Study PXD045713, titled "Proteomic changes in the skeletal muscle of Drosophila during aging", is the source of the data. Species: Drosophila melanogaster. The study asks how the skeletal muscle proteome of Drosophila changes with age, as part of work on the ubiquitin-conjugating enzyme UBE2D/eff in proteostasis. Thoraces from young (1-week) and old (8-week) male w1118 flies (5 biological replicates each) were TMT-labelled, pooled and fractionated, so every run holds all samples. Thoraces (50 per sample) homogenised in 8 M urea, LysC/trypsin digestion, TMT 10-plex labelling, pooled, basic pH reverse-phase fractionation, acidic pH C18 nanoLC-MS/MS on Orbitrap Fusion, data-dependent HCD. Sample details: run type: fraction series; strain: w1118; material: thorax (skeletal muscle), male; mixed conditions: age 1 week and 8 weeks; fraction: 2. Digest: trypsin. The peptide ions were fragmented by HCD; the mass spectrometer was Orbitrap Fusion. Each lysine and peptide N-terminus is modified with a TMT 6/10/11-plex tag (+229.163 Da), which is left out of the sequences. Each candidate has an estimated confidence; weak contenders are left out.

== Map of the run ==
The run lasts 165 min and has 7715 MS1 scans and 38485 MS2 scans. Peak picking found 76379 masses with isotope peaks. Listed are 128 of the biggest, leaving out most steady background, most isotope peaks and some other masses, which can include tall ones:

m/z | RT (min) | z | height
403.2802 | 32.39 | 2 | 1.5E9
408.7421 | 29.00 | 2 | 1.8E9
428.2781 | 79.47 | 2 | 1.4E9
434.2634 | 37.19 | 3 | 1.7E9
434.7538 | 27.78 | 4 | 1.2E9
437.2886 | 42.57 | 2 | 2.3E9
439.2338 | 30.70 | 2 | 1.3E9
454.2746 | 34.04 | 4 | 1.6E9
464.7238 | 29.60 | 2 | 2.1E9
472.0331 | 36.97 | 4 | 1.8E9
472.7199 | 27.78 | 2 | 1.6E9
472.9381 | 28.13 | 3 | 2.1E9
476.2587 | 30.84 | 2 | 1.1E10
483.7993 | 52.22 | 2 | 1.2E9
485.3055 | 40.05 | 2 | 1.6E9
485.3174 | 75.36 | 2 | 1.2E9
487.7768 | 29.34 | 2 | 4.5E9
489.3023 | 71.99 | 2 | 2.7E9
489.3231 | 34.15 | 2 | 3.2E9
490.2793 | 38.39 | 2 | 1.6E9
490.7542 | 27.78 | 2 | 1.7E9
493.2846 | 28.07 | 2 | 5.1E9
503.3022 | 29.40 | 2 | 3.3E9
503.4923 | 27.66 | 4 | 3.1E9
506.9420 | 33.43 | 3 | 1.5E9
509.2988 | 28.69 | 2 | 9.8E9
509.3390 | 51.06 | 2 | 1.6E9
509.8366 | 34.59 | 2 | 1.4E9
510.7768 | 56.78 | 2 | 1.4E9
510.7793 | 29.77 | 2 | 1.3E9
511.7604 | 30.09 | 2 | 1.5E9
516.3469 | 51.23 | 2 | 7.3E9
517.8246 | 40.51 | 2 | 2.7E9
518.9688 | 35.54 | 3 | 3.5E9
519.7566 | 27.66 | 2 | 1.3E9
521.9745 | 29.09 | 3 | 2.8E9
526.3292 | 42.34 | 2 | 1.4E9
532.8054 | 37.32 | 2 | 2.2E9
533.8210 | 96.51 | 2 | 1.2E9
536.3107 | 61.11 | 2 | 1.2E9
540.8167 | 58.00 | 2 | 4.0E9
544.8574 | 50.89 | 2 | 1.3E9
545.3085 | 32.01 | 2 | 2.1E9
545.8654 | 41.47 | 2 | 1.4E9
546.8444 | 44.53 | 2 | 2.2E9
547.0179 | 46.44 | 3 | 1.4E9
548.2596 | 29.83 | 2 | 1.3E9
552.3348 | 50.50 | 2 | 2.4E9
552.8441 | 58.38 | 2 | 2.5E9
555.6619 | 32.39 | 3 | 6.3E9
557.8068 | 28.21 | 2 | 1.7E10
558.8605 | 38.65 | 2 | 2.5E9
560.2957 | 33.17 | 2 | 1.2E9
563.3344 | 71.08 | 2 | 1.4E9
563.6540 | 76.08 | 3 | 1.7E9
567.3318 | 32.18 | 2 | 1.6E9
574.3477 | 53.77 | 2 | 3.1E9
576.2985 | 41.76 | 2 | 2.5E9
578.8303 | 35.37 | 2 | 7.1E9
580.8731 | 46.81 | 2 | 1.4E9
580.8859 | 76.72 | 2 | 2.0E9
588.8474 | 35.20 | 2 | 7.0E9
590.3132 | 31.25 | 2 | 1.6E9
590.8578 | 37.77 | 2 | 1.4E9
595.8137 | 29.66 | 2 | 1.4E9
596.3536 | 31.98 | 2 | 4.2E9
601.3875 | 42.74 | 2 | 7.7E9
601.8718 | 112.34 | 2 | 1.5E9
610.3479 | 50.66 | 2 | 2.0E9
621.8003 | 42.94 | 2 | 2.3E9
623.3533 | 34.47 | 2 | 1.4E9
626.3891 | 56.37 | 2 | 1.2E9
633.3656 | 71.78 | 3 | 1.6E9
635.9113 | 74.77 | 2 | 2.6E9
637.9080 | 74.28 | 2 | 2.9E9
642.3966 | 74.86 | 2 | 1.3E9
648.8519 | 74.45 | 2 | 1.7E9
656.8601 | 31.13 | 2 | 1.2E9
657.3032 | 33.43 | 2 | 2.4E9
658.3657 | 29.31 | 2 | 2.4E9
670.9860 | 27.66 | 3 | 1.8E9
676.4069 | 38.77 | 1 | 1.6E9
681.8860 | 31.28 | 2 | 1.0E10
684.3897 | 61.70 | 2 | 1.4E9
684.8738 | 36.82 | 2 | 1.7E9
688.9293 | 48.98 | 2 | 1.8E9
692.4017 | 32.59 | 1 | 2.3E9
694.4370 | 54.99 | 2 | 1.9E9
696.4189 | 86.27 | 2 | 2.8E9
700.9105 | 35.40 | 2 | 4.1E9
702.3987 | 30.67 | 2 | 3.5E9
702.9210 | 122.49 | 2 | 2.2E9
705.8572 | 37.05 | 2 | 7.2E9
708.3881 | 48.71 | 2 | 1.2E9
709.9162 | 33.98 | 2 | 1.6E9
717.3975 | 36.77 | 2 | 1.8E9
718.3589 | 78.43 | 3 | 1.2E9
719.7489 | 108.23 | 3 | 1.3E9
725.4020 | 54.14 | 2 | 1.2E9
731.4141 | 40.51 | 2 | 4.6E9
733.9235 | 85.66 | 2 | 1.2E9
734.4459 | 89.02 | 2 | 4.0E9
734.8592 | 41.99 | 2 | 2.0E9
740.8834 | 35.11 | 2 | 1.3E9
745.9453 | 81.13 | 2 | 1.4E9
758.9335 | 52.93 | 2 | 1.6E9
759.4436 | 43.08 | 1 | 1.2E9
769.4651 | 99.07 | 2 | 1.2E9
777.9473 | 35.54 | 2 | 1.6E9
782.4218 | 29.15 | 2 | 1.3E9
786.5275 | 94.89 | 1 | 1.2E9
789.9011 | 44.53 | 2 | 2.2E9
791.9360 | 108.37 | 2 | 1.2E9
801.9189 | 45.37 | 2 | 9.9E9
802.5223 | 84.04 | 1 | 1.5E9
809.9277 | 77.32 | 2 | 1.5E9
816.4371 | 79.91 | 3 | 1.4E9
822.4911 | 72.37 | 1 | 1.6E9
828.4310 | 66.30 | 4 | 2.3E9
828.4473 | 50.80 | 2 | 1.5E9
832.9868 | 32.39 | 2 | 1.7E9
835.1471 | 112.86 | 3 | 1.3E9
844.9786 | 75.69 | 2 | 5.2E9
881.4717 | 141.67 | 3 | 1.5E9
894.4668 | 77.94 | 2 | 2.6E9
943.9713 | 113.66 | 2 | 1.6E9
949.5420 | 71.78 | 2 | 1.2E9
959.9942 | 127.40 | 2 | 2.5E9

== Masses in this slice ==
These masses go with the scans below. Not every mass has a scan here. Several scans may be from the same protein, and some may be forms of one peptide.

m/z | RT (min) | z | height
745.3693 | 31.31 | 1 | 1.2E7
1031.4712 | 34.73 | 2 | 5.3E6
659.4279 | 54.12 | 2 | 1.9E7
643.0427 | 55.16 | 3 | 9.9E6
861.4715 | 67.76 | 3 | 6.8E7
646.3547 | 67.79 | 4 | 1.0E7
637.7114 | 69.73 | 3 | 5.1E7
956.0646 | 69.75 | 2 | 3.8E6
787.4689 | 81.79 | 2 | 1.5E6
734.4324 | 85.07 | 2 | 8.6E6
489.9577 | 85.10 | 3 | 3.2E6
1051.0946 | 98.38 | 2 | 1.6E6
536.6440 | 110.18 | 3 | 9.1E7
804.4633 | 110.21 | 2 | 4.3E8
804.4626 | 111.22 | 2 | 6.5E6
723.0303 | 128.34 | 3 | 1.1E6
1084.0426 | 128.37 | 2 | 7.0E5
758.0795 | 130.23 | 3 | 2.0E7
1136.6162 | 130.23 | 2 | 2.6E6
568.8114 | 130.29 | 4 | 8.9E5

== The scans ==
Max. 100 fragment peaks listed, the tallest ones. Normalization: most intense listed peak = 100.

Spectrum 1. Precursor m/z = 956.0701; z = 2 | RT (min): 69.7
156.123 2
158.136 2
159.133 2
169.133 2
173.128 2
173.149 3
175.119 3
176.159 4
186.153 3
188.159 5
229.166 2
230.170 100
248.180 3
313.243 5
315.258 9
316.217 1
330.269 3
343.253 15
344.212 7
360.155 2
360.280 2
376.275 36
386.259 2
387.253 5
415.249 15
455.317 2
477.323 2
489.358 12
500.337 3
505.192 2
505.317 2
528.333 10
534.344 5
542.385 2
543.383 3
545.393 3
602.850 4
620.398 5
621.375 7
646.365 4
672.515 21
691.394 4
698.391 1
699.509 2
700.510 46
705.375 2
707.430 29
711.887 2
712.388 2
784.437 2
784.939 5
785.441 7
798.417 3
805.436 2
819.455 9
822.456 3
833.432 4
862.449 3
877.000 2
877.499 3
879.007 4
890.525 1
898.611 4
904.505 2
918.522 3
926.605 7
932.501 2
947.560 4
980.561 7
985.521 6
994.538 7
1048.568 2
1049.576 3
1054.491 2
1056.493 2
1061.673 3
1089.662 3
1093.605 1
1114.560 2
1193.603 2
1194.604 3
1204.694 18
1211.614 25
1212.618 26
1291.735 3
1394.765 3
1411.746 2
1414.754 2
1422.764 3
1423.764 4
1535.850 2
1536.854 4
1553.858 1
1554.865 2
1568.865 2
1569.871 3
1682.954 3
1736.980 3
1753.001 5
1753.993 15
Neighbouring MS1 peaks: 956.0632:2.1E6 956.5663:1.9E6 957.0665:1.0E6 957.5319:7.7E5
Assigned peaks: 376.275 -> y1; 489.358 -> y2; 620.398 -> y3; 707.430 -> y4; 822.456 -> y5; 985.521 -> y6; 1114.560 -> y7; 1211.614 -> y8; 1568.865 -> y9; 784.939 -> y9^2+; 343.253 -> b1; 700.510 -> b2; 926.605 -> b4; 1089.662 -> b5; 1204.694 -> b6; 602.850 -> b6^2+; 1291.735 -> b7; 646.365 -> b7^2+; 1422.764 -> b8; 711.887 -> b8^2+; 1535.850 -> b9; 805.436 -> y5-NH3; 1193.603 -> y8-H2O; 315.258 -> a1; 672.515 -> a2; 898.611 -> a4; 1061.673 -> a5; 1394.765 -> a8; 455.317 -> KP internal; 505.192 -> PEYD internal; 230.170 -> tag ion; 712.388 -> b8^2+ M+1; 785.441 -> y9^2+ M+1; 1194.604 -> y8-H2O M+1; 1212.618 -> y8 M+1; 1423.764 -> b8 M+1; 1536.854 -> b9 M+1; 1569.871 -> y9 M+1
Best hit: LKPEYDSMLK
Posterior probability: 0.90

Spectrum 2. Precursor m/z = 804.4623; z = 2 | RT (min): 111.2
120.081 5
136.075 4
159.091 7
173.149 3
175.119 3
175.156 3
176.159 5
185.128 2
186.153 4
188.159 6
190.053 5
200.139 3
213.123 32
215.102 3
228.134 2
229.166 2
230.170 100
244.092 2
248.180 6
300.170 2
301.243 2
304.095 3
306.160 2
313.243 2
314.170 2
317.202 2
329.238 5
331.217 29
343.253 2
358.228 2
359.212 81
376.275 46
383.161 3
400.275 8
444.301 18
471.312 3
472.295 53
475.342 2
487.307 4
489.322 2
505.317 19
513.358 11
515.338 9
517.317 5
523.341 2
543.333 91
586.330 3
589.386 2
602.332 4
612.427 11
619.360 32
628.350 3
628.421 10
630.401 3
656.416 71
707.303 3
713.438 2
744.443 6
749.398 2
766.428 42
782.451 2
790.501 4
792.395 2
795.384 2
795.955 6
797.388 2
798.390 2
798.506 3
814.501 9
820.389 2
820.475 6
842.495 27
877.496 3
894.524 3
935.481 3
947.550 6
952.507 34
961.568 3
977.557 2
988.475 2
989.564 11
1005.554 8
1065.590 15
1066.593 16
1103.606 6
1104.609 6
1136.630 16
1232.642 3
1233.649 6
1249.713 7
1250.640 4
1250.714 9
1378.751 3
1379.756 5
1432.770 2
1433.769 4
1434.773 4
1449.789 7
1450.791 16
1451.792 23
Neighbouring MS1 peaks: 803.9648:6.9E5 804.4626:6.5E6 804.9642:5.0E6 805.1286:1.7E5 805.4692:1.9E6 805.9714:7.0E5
Assigned peaks: 376.275 -> y1; 505.317 -> y2; 619.360 -> y3; 766.428 -> y4; 952.507 -> y5; 1065.590 -> y6; 1136.630 -> y7; 1249.713 -> y8; 359.212 -> b1; 472.295 -> b2; 543.333 -> b3; 656.416 -> b4; 842.495 -> b5; 989.564 -> b6; 1103.606 -> b7; 1232.642 -> b8; 487.307 -> y2-H2O; 602.332 -> y3-NH3; 749.398 -> y4-NH3; 935.481 -> y5-NH3; 331.217 -> a1; 444.301 -> a2; 515.338 -> a3; 628.421 -> a4; 814.501 -> a5; 961.568 -> a6; 795.955 -> precursor-NH3^2+; 185.128 -> IA internal; 244.092 -> NE internal; 300.170 -> LW internal; 120.081 -> F immonium; 159.091 -> W immonium; 230.170 -> tag ion; 1066.593 -> y6 M+1; 1104.609 -> b7 M+1; 1250.714 -> y8 M+1
Best hit: EIALWFNEK
Posterior probability: 0.99

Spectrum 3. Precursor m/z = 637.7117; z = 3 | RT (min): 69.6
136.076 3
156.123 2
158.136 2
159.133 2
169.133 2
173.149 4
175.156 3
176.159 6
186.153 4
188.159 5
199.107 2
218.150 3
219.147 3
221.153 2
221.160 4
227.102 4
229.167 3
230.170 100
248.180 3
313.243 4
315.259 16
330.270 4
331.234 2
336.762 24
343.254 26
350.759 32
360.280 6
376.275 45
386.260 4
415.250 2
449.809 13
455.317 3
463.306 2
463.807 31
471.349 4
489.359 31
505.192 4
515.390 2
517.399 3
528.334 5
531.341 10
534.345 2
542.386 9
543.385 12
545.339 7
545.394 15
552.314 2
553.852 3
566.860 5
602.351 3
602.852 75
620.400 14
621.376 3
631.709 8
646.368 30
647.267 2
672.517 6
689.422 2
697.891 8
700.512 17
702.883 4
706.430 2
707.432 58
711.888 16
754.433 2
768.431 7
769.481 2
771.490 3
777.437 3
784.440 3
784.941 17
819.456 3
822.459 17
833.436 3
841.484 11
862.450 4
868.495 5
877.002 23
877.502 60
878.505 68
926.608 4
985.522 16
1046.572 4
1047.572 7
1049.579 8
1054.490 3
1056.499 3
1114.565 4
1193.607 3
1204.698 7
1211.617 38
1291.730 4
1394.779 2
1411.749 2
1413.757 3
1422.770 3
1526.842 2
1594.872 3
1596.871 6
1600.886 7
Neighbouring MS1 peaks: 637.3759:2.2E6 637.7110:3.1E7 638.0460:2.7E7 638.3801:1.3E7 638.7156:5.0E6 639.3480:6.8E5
Same neutral mass as scan 1, in a different charge state and at about the same time. The peaks in common include that scan's y2, y3, y4, y5, y6, y7, y8 and y9^2+.
Assigned peaks: 376.275 -> y1; 489.359 -> y2; 620.400 -> y3; 707.432 -> y4; 822.459 -> y5; 985.522 -> y6; 1114.565 -> y7; 1211.617 -> y8; 784.941 -> y9^2+; 343.254 -> b1; 700.512 -> b2; 350.759 -> b2^2+; 926.608 -> b4; 463.807 -> b4^2+; 545.339 -> b5^2+; 1204.698 -> b6; 602.852 -> b6^2+; 1291.730 -> b7; 646.368 -> b7^2+; 1422.770 -> b8; 711.888 -> b8^2+; 768.431 -> b9^2+; 471.349 -> y2-H2O; 689.422 -> y4-H2O; 1193.607 -> y8-H2O; 702.883 -> b8-H2O^2+; 315.259 -> a1; 672.517 -> a2; 1394.779 -> a8; 631.709 -> precursor-H2O^3+; 199.107 -> PE-CO internal; 227.102 -> PE internal; 455.317 -> KP internal; 505.192 -> PEYD internal; 136.076 -> Y immonium; 230.170 -> tag ion
Best hit: LKPEYDSMLK
Posterior probability: 0.99

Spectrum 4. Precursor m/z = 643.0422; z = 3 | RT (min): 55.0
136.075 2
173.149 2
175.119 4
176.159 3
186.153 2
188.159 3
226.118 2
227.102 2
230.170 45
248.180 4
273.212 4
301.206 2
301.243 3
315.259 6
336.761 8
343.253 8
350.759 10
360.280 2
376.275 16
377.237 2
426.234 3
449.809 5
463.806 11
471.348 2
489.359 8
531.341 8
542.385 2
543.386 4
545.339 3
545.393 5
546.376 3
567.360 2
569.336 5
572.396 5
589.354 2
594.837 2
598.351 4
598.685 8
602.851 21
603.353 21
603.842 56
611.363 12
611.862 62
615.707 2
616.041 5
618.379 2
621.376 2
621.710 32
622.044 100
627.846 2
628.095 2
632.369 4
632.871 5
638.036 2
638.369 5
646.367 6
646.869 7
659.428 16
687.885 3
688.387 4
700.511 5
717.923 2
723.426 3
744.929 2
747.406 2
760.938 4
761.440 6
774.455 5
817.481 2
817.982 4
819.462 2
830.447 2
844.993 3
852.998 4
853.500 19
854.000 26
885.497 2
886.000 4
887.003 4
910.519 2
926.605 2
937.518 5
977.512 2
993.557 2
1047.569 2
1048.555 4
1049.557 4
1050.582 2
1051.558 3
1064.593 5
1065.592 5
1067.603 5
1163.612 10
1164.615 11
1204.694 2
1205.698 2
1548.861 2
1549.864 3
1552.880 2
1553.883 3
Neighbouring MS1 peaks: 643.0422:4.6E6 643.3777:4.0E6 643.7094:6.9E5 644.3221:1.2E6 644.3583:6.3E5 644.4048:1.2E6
Against scan 1, the neutral mass is about 15.98 Da heavier. Shared peaks include scan 1's b1, b2, b4, b6, b6^2+, b7^2+, y1 and y2. Shifted by that mass: scan 1's y4 to 723.426.
Assigned peaks: 376.275 -> y1; 489.359 -> y2; 723.426 -> y4; 343.253 -> b1; 700.511 -> b2; 350.759 -> b2^2+; 926.605 -> b4; 463.806 -> b4^2+; 545.339 -> b5^2+; 1204.694 -> b6; 602.851 -> b6^2+; 646.367 -> b7^2+; 471.348 -> y2-H2O; 572.396 -> y3-CH4SO; 618.379 -> y3-H2O; 659.428 -> y4-CH4SO; 774.455 -> y5-CH4SO; 937.518 -> y6-CH4SO; 1163.612 -> y8-CH4SO; 315.259 -> a1; 621.710 -> precursor-CH4SO^3+; 136.075 -> Y immonium; 230.170 -> tag ion; 603.353 -> b6^2+ M+1; 646.869 -> b7^2+ M+1; 1164.615 -> y8-CH4SO M+1; 1205.698 -> b6 M+1
Best hit: LKPEYDSM(ox)LK
Posterior probability: 0.90

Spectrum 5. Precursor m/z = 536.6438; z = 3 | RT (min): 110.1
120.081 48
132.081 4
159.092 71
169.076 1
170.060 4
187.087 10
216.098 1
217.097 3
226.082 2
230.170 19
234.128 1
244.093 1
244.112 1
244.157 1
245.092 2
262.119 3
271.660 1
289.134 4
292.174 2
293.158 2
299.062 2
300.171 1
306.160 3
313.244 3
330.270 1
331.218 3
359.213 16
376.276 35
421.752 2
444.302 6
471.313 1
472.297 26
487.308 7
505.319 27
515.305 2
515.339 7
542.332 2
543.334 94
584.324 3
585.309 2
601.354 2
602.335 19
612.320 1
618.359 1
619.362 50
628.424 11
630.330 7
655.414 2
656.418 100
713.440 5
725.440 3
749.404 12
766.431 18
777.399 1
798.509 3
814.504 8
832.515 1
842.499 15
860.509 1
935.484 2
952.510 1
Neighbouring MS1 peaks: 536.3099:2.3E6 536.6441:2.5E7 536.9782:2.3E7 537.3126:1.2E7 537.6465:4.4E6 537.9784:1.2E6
The same neutral mass as scan 2, in a different charge state. Shared peaks include scan 2's b3, b4, b5, y1, y2, y3, y4 and y5.
Assigned peaks: 376.276 -> y1; 505.319 -> y2; 619.362 -> y3; 766.431 -> y4; 952.510 -> y5; 359.213 -> b1; 472.297 -> b2; 543.334 -> b3; 656.418 -> b4; 842.499 -> b5; 487.308 -> y2-H2O; 244.157 -> y2-H2O^2+; 601.354 -> y3-H2O; 602.335 -> y3-NH3; 749.404 -> y4-NH3; 935.484 -> y5-NH3; 331.218 -> a1; 444.302 -> a2; 515.339 -> a3; 628.424 -> a4; 814.504 -> a5; 216.098 -> NE-CO internal; 226.082 -> NE-H2O internal; 244.093 -> NE internal; 262.119 -> FN internal; 300.171 -> LW internal; 120.081 -> F immonium; 159.092 -> W immonium; 230.170 -> tag ion
Best hit: EIALWFNEK
Posterior probability: 0.99

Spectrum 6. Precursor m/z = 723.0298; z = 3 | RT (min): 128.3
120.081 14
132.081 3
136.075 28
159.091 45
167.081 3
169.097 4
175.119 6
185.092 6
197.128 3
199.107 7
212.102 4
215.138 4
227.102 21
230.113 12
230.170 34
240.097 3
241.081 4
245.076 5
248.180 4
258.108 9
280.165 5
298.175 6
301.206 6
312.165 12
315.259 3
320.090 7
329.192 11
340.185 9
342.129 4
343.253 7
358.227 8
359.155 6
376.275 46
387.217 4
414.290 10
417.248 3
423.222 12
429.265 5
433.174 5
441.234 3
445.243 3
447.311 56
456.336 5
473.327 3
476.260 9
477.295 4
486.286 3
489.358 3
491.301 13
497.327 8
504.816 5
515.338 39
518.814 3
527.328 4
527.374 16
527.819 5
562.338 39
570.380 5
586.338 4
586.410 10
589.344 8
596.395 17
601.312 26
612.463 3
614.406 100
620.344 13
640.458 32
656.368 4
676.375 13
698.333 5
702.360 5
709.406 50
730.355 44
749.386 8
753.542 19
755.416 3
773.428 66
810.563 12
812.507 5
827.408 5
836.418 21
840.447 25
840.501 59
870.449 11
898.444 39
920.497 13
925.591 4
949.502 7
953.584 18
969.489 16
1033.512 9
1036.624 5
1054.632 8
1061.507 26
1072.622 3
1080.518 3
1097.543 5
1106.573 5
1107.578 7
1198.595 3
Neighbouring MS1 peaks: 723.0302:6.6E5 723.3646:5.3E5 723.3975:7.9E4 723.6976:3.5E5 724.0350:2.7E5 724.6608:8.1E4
Assigned peaks: 175.119 -> y1; 329.192 -> y3; 476.260 -> y4; 589.344 -> y5; 676.375 -> y6; 773.428 -> y7; 387.217 -> y7^2+; 920.497 -> y8; 1106.573 -> y9; 358.227 -> b1; 429.265 -> b2; 486.286 -> b3; 601.312 -> b4; 730.355 -> b5; 827.408 -> b6; 898.444 -> b7; 1061.507 -> b8; 312.165 -> y3-NH3; 755.416 -> y7-H2O; 702.360 -> a5; 870.449 -> a7; 1033.512 -> a8; 280.165 -> PSL-H2O internal; 298.175 -> PSL internal; 342.129 -> DEP internal; 445.243 -> FPSL internal; 120.081 -> F immonium; 136.075 -> Y immonium; 159.091 -> W immonium; 230.170 -> tag ion; 1107.578 -> y9 M+1
Best hit: QAGDEPAYWFPSLFPGR
Posterior probability: 0.99

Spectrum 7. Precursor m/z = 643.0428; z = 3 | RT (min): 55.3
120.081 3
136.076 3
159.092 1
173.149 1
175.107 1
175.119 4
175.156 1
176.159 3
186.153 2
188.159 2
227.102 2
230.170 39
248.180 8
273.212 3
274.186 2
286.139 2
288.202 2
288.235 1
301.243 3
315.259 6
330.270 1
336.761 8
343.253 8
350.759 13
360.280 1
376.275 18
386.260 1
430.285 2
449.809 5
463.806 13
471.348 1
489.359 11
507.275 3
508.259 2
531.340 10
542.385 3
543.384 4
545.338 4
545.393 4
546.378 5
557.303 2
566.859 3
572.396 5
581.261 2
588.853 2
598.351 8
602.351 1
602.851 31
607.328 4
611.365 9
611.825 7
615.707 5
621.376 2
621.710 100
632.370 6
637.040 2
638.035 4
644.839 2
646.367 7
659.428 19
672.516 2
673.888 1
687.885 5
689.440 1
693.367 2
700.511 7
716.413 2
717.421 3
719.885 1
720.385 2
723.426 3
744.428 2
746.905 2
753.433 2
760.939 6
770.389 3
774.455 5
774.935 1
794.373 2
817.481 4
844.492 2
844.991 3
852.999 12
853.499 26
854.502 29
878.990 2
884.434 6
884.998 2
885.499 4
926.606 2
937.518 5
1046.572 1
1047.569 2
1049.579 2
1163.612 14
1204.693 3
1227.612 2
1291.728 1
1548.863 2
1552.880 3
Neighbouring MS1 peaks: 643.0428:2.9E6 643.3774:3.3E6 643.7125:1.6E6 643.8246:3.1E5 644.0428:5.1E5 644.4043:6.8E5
The same precursor as scan 4 and at about the same time. The peaks in common include scan 4's b4^2+, b5^2+, b6, b6^2+, b7^2+, y1, y2 and y4.
Assigned peaks: 376.275 -> y1; 489.359 -> y2; 723.426 -> y4; 1227.612 -> y8; 343.253 -> b1; 700.511 -> b2; 350.759 -> b2^2+; 926.606 -> b4; 463.806 -> b4^2+; 545.338 -> b5^2+; 1204.693 -> b6; 602.851 -> b6^2+; 1291.728 -> b7; 646.367 -> b7^2+; 719.885 -> b8^2+; 471.348 -> y2-H2O; 572.396 -> y3-CH4SO; 659.428 -> y4-CH4SO; 774.455 -> y5-CH4SO; 937.518 -> y6-CH4SO; 1163.612 -> y8-CH4SO; 315.259 -> a1; 672.516 -> a2; 621.710 -> precursor-CH4SO^3+; 637.040 -> precursor-H2O^3+; 136.076 -> Y immonium; 230.170 -> tag ion; 720.385 -> b8^2+ M+1
Best hit: LKPEYDSM(ox)LK
Posterior probability: 0.99

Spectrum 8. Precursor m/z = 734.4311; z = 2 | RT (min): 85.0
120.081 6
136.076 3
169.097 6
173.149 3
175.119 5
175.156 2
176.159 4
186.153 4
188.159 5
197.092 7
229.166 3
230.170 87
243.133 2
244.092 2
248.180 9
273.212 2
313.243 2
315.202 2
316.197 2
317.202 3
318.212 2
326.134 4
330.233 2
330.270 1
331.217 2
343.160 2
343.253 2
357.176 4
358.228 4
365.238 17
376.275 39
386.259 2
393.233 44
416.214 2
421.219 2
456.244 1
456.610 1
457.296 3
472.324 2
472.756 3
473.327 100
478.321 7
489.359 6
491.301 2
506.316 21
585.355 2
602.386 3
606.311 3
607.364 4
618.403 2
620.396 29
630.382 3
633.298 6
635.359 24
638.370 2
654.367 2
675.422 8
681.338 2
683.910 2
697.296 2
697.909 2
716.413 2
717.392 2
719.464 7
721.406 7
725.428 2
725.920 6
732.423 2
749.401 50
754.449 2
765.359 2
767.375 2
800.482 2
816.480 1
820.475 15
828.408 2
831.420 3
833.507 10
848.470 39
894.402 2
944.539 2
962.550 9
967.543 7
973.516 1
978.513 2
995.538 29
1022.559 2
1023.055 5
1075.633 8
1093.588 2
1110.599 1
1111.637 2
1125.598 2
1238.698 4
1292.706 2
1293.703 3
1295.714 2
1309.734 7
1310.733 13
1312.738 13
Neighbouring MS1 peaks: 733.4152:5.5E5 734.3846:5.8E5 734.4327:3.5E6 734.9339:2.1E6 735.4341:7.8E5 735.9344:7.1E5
Assigned peaks: 376.275 -> y1; 473.327 -> y2; 620.396 -> y3; 719.464 -> y4; 833.507 -> y5; 962.550 -> y6; 1075.633 -> y7; 393.233 -> b1; 506.316 -> b2; 635.359 -> b3; 749.401 -> b4; 848.470 -> b5; 995.538 -> b6; 602.386 -> y3-H2O; 816.480 -> y5-NH3; 944.539 -> y6-H2O; 978.513 -> b6-NH3; 365.238 -> a1; 478.321 -> a2; 607.364 -> a3; 721.406 -> a4; 820.475 -> a5; 967.543 -> a6; 725.428 -> precursor-H2O^2+; 725.920 -> precursor-NH3^2+; 243.133 -> IE internal; 244.092 -> EN internal; 343.160 -> ENV internal; 357.176 -> IEN internal; 456.244 -> IENV internal; 120.081 -> F immonium; 136.076 -> Y immonium; 230.170 -> tag ion
Best hit: YIENVFPK
Posterior probability: 0.99

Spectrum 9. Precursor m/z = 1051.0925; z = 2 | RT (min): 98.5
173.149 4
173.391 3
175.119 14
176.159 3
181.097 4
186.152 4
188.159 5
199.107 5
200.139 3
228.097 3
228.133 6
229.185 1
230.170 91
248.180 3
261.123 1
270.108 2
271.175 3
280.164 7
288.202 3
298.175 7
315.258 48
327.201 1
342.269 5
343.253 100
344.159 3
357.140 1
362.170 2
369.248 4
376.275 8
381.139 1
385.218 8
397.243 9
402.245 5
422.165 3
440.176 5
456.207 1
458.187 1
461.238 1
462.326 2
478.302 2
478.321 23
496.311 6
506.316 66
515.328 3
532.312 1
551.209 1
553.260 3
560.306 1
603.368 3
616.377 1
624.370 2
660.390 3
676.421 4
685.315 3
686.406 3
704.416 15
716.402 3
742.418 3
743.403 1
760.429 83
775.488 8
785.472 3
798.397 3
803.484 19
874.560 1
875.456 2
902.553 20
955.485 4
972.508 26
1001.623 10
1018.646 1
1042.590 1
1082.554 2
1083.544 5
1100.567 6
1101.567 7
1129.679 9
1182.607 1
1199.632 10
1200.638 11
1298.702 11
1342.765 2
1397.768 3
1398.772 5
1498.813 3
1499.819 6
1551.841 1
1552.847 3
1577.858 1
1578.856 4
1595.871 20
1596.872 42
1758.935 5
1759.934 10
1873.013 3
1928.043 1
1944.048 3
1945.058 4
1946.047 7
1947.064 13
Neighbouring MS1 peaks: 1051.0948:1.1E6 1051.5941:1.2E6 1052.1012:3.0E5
Assigned peaks: 175.119 -> y1; 288.202 -> y2; 402.245 -> y3; 515.328 -> y4; 616.377 -> y5; 760.429 -> y7; 875.456 -> y8; 972.508 -> y9; 1100.567 -> y10; 1199.632 -> y11; 1298.702 -> y12; 1397.768 -> y13; 1498.813 -> y14; 1595.871 -> y15; 1758.935 -> y16; 343.253 -> b1; 506.316 -> b2; 603.368 -> b3; 704.416 -> b4; 803.484 -> b5; 902.553 -> b6; 1001.623 -> b7; 1129.679 -> b8; 1398.772 -> b11; 271.175 -> y2-NH3; 385.218 -> y3-NH3; 742.418 -> y7-H2O; 743.403 -> y7-NH3; 955.485 -> y9-NH3; 1082.554 -> y10-H2O; 1083.544 -> y10-NH3; 1182.607 -> y11-NH3; 1577.858 -> y15-H2O; 1578.856 -> y15-NH3; 686.406 -> b4-H2O; 785.472 -> b5-H2O; 315.258 -> a1; 478.321 -> a2; 676.421 -> a4; 775.488 -> a5; 874.560 -> a6; 181.097 -> PT-H2O internal; 199.107 -> PT internal; 200.139 -> VQ-CO internal; 228.133 -> VQ internal; 261.123 -> YP internal; 270.108 -> PDG internal; 280.164 -> PTV-H2O internal; 298.175 -> PTV internal; 327.201 -> VVQ internal; 344.159 -> YPT-H2O internal; 357.140 -> PDGS internal; 362.170 -> YPT internal; 397.243 -> PTVV internal; 458.187 -> PDGST internal; 461.238 -> YPTV internal; 496.311 -> PTVVV internal; 624.370 -> PTVVVQ internal; 230.170 -> tag ion; 1101.567 -> y10 M+1; 1200.638 -> y11 M+1
Best hit: LYPTVVVQPDGSTINIR
Posterior probability: 0.99

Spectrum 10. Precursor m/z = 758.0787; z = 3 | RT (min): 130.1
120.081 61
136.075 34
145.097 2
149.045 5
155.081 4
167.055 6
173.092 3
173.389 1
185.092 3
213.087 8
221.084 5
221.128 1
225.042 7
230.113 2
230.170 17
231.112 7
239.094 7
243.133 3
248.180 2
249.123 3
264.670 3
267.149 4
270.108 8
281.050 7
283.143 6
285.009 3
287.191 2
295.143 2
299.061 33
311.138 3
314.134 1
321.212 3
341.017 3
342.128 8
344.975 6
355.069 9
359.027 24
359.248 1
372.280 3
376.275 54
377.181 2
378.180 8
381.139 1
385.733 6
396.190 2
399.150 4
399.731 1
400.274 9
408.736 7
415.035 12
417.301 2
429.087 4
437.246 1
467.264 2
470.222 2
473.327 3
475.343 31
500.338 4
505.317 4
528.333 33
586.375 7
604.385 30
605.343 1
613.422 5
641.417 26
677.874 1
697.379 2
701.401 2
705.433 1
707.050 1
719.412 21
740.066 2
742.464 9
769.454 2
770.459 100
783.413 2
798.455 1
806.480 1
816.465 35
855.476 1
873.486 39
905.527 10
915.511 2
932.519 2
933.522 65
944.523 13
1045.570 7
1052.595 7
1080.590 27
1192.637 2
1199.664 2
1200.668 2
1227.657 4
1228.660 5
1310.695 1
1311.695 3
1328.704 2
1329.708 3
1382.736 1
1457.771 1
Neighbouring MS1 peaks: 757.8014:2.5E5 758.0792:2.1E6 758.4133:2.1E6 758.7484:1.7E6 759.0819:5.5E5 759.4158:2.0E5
Assigned peaks: 376.275 -> y1; 475.343 -> y2; 604.385 -> y3; 719.412 -> y4; 816.465 -> y5; 408.736 -> y5^2+; 873.486 -> y6; 437.246 -> y6^2+; 944.523 -> y7; 1045.570 -> y8; 1192.637 -> y9; 287.191 -> b1; 400.274 -> b2; 528.333 -> b3; 641.417 -> b4; 770.459 -> b5; 933.522 -> b6; 1080.590 -> b7; 1227.657 -> b8; 1328.704 -> b9; 359.248 -> y1-NH3; 586.375 -> y3-H2O; 701.401 -> y4-H2O; 798.455 -> y5-H2O; 399.731 -> y5-H2O^2+; 855.476 -> y6-H2O; 915.511 -> b6-H2O; 1310.695 -> b9-H2O; 372.280 -> a2; 500.338 -> a3; 613.422 -> a4; 742.464 -> a5; 905.527 -> a6; 1052.595 -> a7; 1199.664 -> a8; 145.097 -> TA-CO internal; 155.081 -> GP internal; 173.092 -> TA internal; 185.092 -> PD-CO internal; 213.087 -> PD internal; 221.128 -> FT-CO internal; 230.113 -> TAG internal; 231.112 -> FT-H2O internal; 243.133 -> LE internal; 249.123 -> FT internal; 267.149 -> FF-CO internal; 270.108 -> GPD internal; 283.143 -> YF-CO internal; 295.143 -> FF internal; 311.138 -> YF internal; 342.128 -> PDE internal; 377.181 -> FTAG internal; 378.180 -> FFT-H2O internal; 396.190 -> FFT internal; 399.150 -> GPDE internal; 120.081 -> F immonium; 136.075 -> Y immonium; 230.170 -> tag ion; 1200.668 -> a8 M+1; 1228.660 -> b8 M+1; 1329.708 -> b9 M+1
Best hit: GLQLEYFFTAGPDEVK
Posterior probability: 0.99

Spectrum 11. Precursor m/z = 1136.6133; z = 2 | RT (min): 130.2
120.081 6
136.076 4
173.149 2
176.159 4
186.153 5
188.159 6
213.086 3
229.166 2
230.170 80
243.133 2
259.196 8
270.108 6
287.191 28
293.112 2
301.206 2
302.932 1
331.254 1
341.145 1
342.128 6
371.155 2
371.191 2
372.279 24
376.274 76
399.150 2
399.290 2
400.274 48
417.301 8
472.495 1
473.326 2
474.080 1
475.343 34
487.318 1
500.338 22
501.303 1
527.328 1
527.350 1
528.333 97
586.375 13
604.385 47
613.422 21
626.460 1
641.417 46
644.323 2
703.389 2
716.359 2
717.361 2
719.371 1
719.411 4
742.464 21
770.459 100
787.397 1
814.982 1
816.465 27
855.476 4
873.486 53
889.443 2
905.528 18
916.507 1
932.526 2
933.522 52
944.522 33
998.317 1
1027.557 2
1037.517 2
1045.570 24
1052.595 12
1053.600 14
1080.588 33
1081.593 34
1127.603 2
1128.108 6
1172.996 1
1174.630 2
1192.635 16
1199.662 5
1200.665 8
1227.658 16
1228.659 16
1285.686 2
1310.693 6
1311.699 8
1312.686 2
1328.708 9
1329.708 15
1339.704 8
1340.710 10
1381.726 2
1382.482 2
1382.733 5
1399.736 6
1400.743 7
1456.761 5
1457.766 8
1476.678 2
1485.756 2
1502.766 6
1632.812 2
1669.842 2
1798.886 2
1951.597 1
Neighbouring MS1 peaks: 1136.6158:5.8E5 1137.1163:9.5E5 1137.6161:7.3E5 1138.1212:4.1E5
The same neutral mass as scan 10, at another charge and at about the same time. Recurring here: that scan's y2, y3, y4, y5, y6, y7, y8 and y9.
Assigned peaks: 376.274 -> y1; 475.343 -> y2; 604.385 -> y3; 719.411 -> y4; 816.465 -> y5; 873.486 -> y6; 944.522 -> y7; 1045.570 -> y8; 1192.635 -> y9; 1339.704 -> y10; 1502.766 -> y11; 287.191 -> b1; 400.274 -> b2; 528.333 -> b3; 641.417 -> b4; 770.459 -> b5; 933.522 -> b6; 1080.588 -> b7; 1227.658 -> b8; 1328.708 -> b9; 1399.736 -> b10; 1456.761 -> b11; 586.375 -> y3-H2O; 855.476 -> y6-H2O; 1027.557 -> y8-H2O; 1174.630 -> y9-H2O; 1310.693 -> b9-H2O; 1381.726 -> b10-H2O; 259.196 -> a1; 372.279 -> a2; 500.338 -> a3; 613.422 -> a4; 742.464 -> a5; 905.528 -> a6; 1052.595 -> a7; 1199.662 -> a8; 1127.603 -> precursor-H2O^2+; 1128.108 -> precursor-NH3^2+; 213.086 -> PD internal; 243.133 -> LE internal; 270.108 -> GPD internal; 293.112 -> EY internal; 341.145 -> AGPD internal; 342.128 -> PDE internal; 371.191 -> QLE internal; 399.150 -> GPDE internal; 120.081 -> F immonium; 136.076 -> Y immonium; 230.170 -> tag ion; 1053.600 -> a7 M+1; 1081.593 -> b7 M+1; 1228.659 -> b8 M+1; 1311.699 -> b9-H2O M+1; 1340.710 -> y10 M+1; 1400.743 -> b10 M+1; 1457.766 -> b11 M+1
Best hit: GLQLEYFFTAGPDEVK
Posterior probability: 0.99

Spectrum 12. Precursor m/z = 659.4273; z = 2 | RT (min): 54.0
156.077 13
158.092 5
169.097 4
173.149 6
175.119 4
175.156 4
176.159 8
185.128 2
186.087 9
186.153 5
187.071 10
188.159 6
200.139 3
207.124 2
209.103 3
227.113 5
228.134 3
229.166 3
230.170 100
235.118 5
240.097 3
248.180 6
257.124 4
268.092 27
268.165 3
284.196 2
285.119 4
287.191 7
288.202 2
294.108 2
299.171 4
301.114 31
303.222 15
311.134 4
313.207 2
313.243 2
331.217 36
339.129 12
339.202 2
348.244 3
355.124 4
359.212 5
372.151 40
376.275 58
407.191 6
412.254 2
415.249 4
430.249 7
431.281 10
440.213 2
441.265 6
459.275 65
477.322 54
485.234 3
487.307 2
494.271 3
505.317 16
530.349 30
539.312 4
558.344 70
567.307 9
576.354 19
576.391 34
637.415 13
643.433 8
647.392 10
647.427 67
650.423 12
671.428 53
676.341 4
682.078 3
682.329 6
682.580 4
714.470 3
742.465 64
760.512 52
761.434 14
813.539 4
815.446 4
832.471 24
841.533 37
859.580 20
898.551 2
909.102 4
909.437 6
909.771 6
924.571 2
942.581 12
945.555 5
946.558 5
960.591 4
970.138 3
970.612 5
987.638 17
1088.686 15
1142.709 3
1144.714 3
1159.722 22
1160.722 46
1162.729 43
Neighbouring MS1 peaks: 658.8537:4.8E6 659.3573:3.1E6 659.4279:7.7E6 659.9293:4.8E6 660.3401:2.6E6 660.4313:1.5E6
Assigned peaks: 376.275 -> y1; 477.322 -> y2; 576.391 -> y3; 647.427 -> y4; 760.512 -> y5; 859.580 -> y6; 987.638 -> y7; 331.217 -> b1; 459.275 -> b2; 558.344 -> b3; 671.428 -> b4; 742.465 -> b5; 841.533 -> b6; 942.581 -> b7; 970.612 -> y7-NH3; 441.265 -> b2-H2O; 924.571 -> b7-H2O; 303.222 -> a1; 431.281 -> a2; 530.349 -> a3; 643.433 -> a4; 714.470 -> a5; 813.539 -> a6; 650.423 -> precursor-H2O^2+; 185.128 -> IA internal; 200.139 -> QV-CO internal; 228.134 -> QV internal; 284.196 -> VIA internal; 412.254 -> QVIA internal; 230.170 -> tag ion
Best hit: TQVIAVTK
Posterior probability: 0.99

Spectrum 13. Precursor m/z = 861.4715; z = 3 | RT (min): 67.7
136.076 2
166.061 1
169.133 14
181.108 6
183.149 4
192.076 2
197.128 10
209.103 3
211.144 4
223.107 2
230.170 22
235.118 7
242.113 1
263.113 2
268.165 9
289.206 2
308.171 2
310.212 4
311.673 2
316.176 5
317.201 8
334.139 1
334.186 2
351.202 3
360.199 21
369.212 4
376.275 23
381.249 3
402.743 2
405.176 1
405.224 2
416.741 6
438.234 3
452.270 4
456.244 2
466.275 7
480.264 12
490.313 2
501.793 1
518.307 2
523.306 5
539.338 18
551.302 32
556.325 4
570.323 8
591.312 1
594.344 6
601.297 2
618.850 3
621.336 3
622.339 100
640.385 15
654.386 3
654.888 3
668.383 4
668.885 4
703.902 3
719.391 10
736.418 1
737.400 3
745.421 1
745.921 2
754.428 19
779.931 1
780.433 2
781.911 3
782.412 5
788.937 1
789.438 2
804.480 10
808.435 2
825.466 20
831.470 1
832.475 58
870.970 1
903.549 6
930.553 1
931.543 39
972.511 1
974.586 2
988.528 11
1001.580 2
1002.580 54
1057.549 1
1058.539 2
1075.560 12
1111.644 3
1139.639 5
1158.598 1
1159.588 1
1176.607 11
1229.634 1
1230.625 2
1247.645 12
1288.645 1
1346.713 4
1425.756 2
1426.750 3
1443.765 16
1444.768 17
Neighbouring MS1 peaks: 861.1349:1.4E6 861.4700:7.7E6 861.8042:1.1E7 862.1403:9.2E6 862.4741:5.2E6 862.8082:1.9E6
Assigned peaks: 376.275 -> y1; 539.338 -> y2; 640.385 -> y3; 754.428 -> y4; 825.466 -> y5; 988.528 -> y6; 1075.560 -> y7; 1176.607 -> y8; 1247.645 -> y9; 1346.713 -> y10; 1443.765 -> y11; 317.201 -> b1; 480.264 -> b2; 551.302 -> b3; 622.339 -> b4; 719.391 -> b5; 832.475 -> b6; 931.543 -> b7; 1002.580 -> b8; 1139.639 -> b9; 570.323 -> b9^2+; 618.850 -> b10^2+; 668.383 -> b11^2+; 703.902 -> b12^2+; 736.418 -> y4-H2O; 737.400 -> y4-NH3; 808.435 -> y5-NH3; 1057.549 -> y7-H2O; 1058.539 -> y7-NH3; 1158.598 -> y8-H2O; 1159.588 -> y8-NH3; 1229.634 -> y9-H2O; 1230.625 -> y9-NH3; 1425.756 -> y11-H2O; 1426.750 -> y11-NH3; 781.911 -> y12-H2O^2+; 745.421 -> b13-H2O^2+; 788.937 -> b14-H2O^2+; 289.206 -> a1; 452.270 -> a2; 523.306 -> a3; 594.344 -> a4; 804.480 -> a6; 903.549 -> a7; 974.586 -> a8; 1111.644 -> a9; 169.133 -> PV-CO internal; 181.108 -> AH-CO internal; 183.149 -> PI-CO internal; 197.128 -> PV internal; 209.103 -> AH internal; 211.144 -> PI internal; 235.118 -> HP internal; 268.165 -> PVA internal; 308.171 -> VAH internal; 310.212 -> PIV internal; 334.186 -> HPV internal; 369.212 -> PVAT internal; 381.249 -> APIV internal; 405.224 -> VAHP internal; 456.244 -> PVATS internal; 518.307 -> PIVAH internal; 136.076 -> Y immonium; 230.170 -> tag ion; 668.885 -> b11^2+ M+1; 745.921 -> b13-H2O^2+ M+1; 782.412 -> y12-H2O^2+ M+1; 789.438 -> b14-H2O^2+ M+1; 1444.768 -> y11 M+1
Best hit: SYAAPIVAHPVATSYANTYK
Posterior probability: 0.99

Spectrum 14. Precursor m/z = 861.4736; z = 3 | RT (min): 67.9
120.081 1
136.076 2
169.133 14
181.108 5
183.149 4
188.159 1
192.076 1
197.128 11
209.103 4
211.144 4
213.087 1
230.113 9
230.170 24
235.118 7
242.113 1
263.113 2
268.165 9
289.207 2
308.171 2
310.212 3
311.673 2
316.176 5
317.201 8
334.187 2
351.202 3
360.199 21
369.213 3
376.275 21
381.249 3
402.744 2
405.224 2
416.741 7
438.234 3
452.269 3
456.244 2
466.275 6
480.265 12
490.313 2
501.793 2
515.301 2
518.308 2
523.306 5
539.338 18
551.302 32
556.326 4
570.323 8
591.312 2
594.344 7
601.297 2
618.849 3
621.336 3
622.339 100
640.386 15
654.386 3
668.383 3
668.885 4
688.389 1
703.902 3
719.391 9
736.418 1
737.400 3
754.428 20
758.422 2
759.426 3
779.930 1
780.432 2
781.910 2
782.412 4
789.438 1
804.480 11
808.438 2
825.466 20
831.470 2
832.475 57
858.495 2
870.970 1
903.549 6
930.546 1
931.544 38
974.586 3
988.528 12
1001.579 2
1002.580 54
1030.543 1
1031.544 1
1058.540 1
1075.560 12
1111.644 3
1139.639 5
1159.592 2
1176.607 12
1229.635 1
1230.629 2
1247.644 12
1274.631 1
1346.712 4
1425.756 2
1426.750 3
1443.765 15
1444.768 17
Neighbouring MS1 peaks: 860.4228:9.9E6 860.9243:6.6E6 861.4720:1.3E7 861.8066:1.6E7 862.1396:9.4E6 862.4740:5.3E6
Same precursor as scan 13 and at about the same time. The peaks in common include that scan's y4, y5, y6, y7, y8, y9, y10 and y11.
Assigned peaks: 376.275 -> y1; 539.338 -> y2; 640.386 -> y3; 754.428 -> y4; 825.466 -> y5; 988.528 -> y6; 1075.560 -> y7; 1176.607 -> y8; 1247.644 -> y9; 1346.712 -> y10; 1443.765 -> y11; 317.201 -> b1; 480.265 -> b2; 551.302 -> b3; 622.339 -> b4; 719.391 -> b5; 832.475 -> b6; 931.544 -> b7; 1002.580 -> b8; 1139.639 -> b9; 570.323 -> b9^2+; 618.849 -> b10^2+; 668.383 -> b11^2+; 703.902 -> b12^2+; 736.418 -> y4-H2O; 737.400 -> y4-NH3; 808.438 -> y5-NH3; 1058.540 -> y7-NH3; 1159.592 -> y8-NH3; 1229.635 -> y9-H2O; 1230.629 -> y9-NH3; 1425.756 -> y11-H2O; 1426.750 -> y11-NH3; 781.910 -> y12-H2O^2+; 289.207 -> a1; 452.269 -> a2; 523.306 -> a3; 594.344 -> a4; 804.480 -> a6; 903.549 -> a7; 974.586 -> a8; 1111.644 -> a9; 169.133 -> PV-CO internal; 181.108 -> AH-CO internal; 183.149 -> PI-CO internal; 197.128 -> PV internal; 209.103 -> AH internal; 211.144 -> PI internal; 235.118 -> HP internal; 268.165 -> PVA internal; 308.171 -> VAH internal; 310.212 -> PIV internal; 334.187 -> HPV internal; 369.213 -> PVAT internal; 381.249 -> APIV internal; 405.224 -> VAHP internal; 456.244 -> PVATS internal; 518.308 -> PIVAH internal; 136.076 -> Y immonium; 230.170 -> tag ion; 668.885 -> b11^2+ M+1; 1444.768 -> y11 M+1
Best hit: SYAAPIVAHPVATSYANTYK
Posterior probability: 0.99

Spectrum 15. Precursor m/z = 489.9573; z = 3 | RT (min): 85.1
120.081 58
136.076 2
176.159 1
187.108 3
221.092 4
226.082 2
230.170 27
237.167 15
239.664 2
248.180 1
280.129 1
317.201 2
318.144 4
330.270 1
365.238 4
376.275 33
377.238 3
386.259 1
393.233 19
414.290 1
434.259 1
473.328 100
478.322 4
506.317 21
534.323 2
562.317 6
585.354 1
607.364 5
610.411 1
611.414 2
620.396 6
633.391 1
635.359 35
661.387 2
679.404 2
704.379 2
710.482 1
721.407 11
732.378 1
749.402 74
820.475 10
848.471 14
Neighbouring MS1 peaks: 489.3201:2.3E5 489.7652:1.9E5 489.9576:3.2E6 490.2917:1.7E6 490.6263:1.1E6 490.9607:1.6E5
The same neutral mass as scan 8, in a different charge state and at about the same time. Shared peaks include that scan's b1, b2, b3, b4, b5, y1, y2 and y3.
Assigned peaks: 376.275 -> y1; 473.328 -> y2; 237.167 -> y2^2+; 620.396 -> y3; 393.233 -> b1; 506.317 -> b2; 635.359 -> b3; 749.402 -> b4; 848.471 -> b5; 732.378 -> b4-NH3; 365.238 -> a1; 478.322 -> a2; 607.364 -> a3; 721.407 -> a4; 820.475 -> a5; 120.081 -> F immonium; 136.076 -> Y immonium; 230.170 -> tag ion
Best hit: YIENVFPK
Posterior probability: 0.99

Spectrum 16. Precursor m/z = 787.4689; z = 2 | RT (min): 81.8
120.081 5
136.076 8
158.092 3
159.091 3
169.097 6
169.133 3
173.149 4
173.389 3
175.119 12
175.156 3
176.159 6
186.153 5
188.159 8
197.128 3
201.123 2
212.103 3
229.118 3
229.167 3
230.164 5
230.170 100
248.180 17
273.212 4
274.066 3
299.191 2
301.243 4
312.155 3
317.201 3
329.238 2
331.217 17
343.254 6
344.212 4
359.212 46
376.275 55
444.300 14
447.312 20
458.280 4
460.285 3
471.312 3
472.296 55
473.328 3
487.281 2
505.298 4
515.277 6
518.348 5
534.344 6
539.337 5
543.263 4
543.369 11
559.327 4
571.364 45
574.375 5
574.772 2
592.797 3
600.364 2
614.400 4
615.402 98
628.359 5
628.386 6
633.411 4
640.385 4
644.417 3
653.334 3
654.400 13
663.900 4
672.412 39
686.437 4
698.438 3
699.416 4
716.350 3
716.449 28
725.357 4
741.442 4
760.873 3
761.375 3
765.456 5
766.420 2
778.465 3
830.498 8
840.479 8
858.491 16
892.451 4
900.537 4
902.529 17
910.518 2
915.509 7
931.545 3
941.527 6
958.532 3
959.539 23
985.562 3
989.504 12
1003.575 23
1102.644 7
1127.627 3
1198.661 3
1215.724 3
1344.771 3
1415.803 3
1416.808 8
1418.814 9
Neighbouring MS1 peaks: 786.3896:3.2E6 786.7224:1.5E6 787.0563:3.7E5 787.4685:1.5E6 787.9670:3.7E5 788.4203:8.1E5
Assigned peaks: 376.275 -> y1; 447.312 -> y2; 518.348 -> y3; 615.402 -> y4; 716.449 -> y5; 902.529 -> y6; 1003.575 -> y7; 1102.644 -> y8; 1215.724 -> y9; 359.212 -> b1; 472.296 -> b2; 571.364 -> b3; 672.412 -> b4; 858.491 -> b5; 959.539 -> b6; 1127.627 -> b8; 1198.661 -> b9; 698.438 -> y5-H2O; 699.416 -> y5-NH3; 985.562 -> y7-H2O; 654.400 -> b4-H2O; 840.479 -> b5-H2O; 941.527 -> b6-H2O; 331.217 -> a1; 444.300 -> a2; 543.369 -> a3; 644.417 -> a4; 830.498 -> a5; 931.545 -> a6; 778.465 -> precursor-H2O^2+; 169.097 -> PA internal; 201.123 -> VT internal; 159.091 -> W immonium; 230.170 -> tag ion
Best hit: ELVTWTPAAK
Posterior probability: 0.99

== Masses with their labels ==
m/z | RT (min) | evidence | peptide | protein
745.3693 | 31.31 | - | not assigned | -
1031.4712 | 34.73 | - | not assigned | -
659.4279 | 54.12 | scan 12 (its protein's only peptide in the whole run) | TQVIAVTK | Pex3 (rests on one peptide)
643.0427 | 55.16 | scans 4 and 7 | LKPEYDSM(ox)LK | CG1354
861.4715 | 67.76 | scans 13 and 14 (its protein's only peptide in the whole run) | SYAAPIVAHPVATSYANTYK | GEO07736p1 (Q9VV21) (rests on one peptide)
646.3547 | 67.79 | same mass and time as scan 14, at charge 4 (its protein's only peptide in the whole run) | SYAAPIVAHPVATSYANTYK | GEO07736p1 (Q9VV21) (rests on one peptide)
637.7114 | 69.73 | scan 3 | LKPEYDSMLK | CG1354
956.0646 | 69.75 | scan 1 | LKPEYDSMLK | CG1354
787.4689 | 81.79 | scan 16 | ELVTWTPAAK | awd
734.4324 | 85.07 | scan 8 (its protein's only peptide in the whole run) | YIENVFPK | chico (rests on one peptide)
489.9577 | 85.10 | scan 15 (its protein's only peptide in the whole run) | YIENVFPK | chico (rests on one peptide)
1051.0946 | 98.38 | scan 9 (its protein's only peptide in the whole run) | LYPTVVVQPDGSTINIR | mRpL55 (rests on one peptide)
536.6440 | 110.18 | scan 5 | EIALWFNEK | awd
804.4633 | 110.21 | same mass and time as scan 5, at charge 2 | EIALWFNEK | awd
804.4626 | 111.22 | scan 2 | EIALWFNEK | awd
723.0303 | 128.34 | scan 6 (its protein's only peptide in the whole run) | QAGDEPAYWFPSLFPGR | lsn (rests on one peptide)
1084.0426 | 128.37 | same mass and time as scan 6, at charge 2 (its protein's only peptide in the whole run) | QAGDEPAYWFPSLFPGR | lsn (rests on one peptide)
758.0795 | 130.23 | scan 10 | GLQLEYFFTAGPDEVK | CG1354
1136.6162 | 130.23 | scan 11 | GLQLEYFFTAGPDEVK | CG1354
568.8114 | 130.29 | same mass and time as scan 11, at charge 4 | GLQLEYFFTAGPDEVK | CG1354

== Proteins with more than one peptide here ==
- Scans 1, 3, 4, 7, 10 and 11: 2 peptides of Obg-like ATPase 1 (CG1354, Q8SWU7). These scans cover residues 178-187 and 300-315 of its 397 residues.
- Scans 2, 5 and 16: 2 peptides of Nucleoside diphosphate kinase (awd, P08879). These scans cover residues 130-148 of its 153 residues.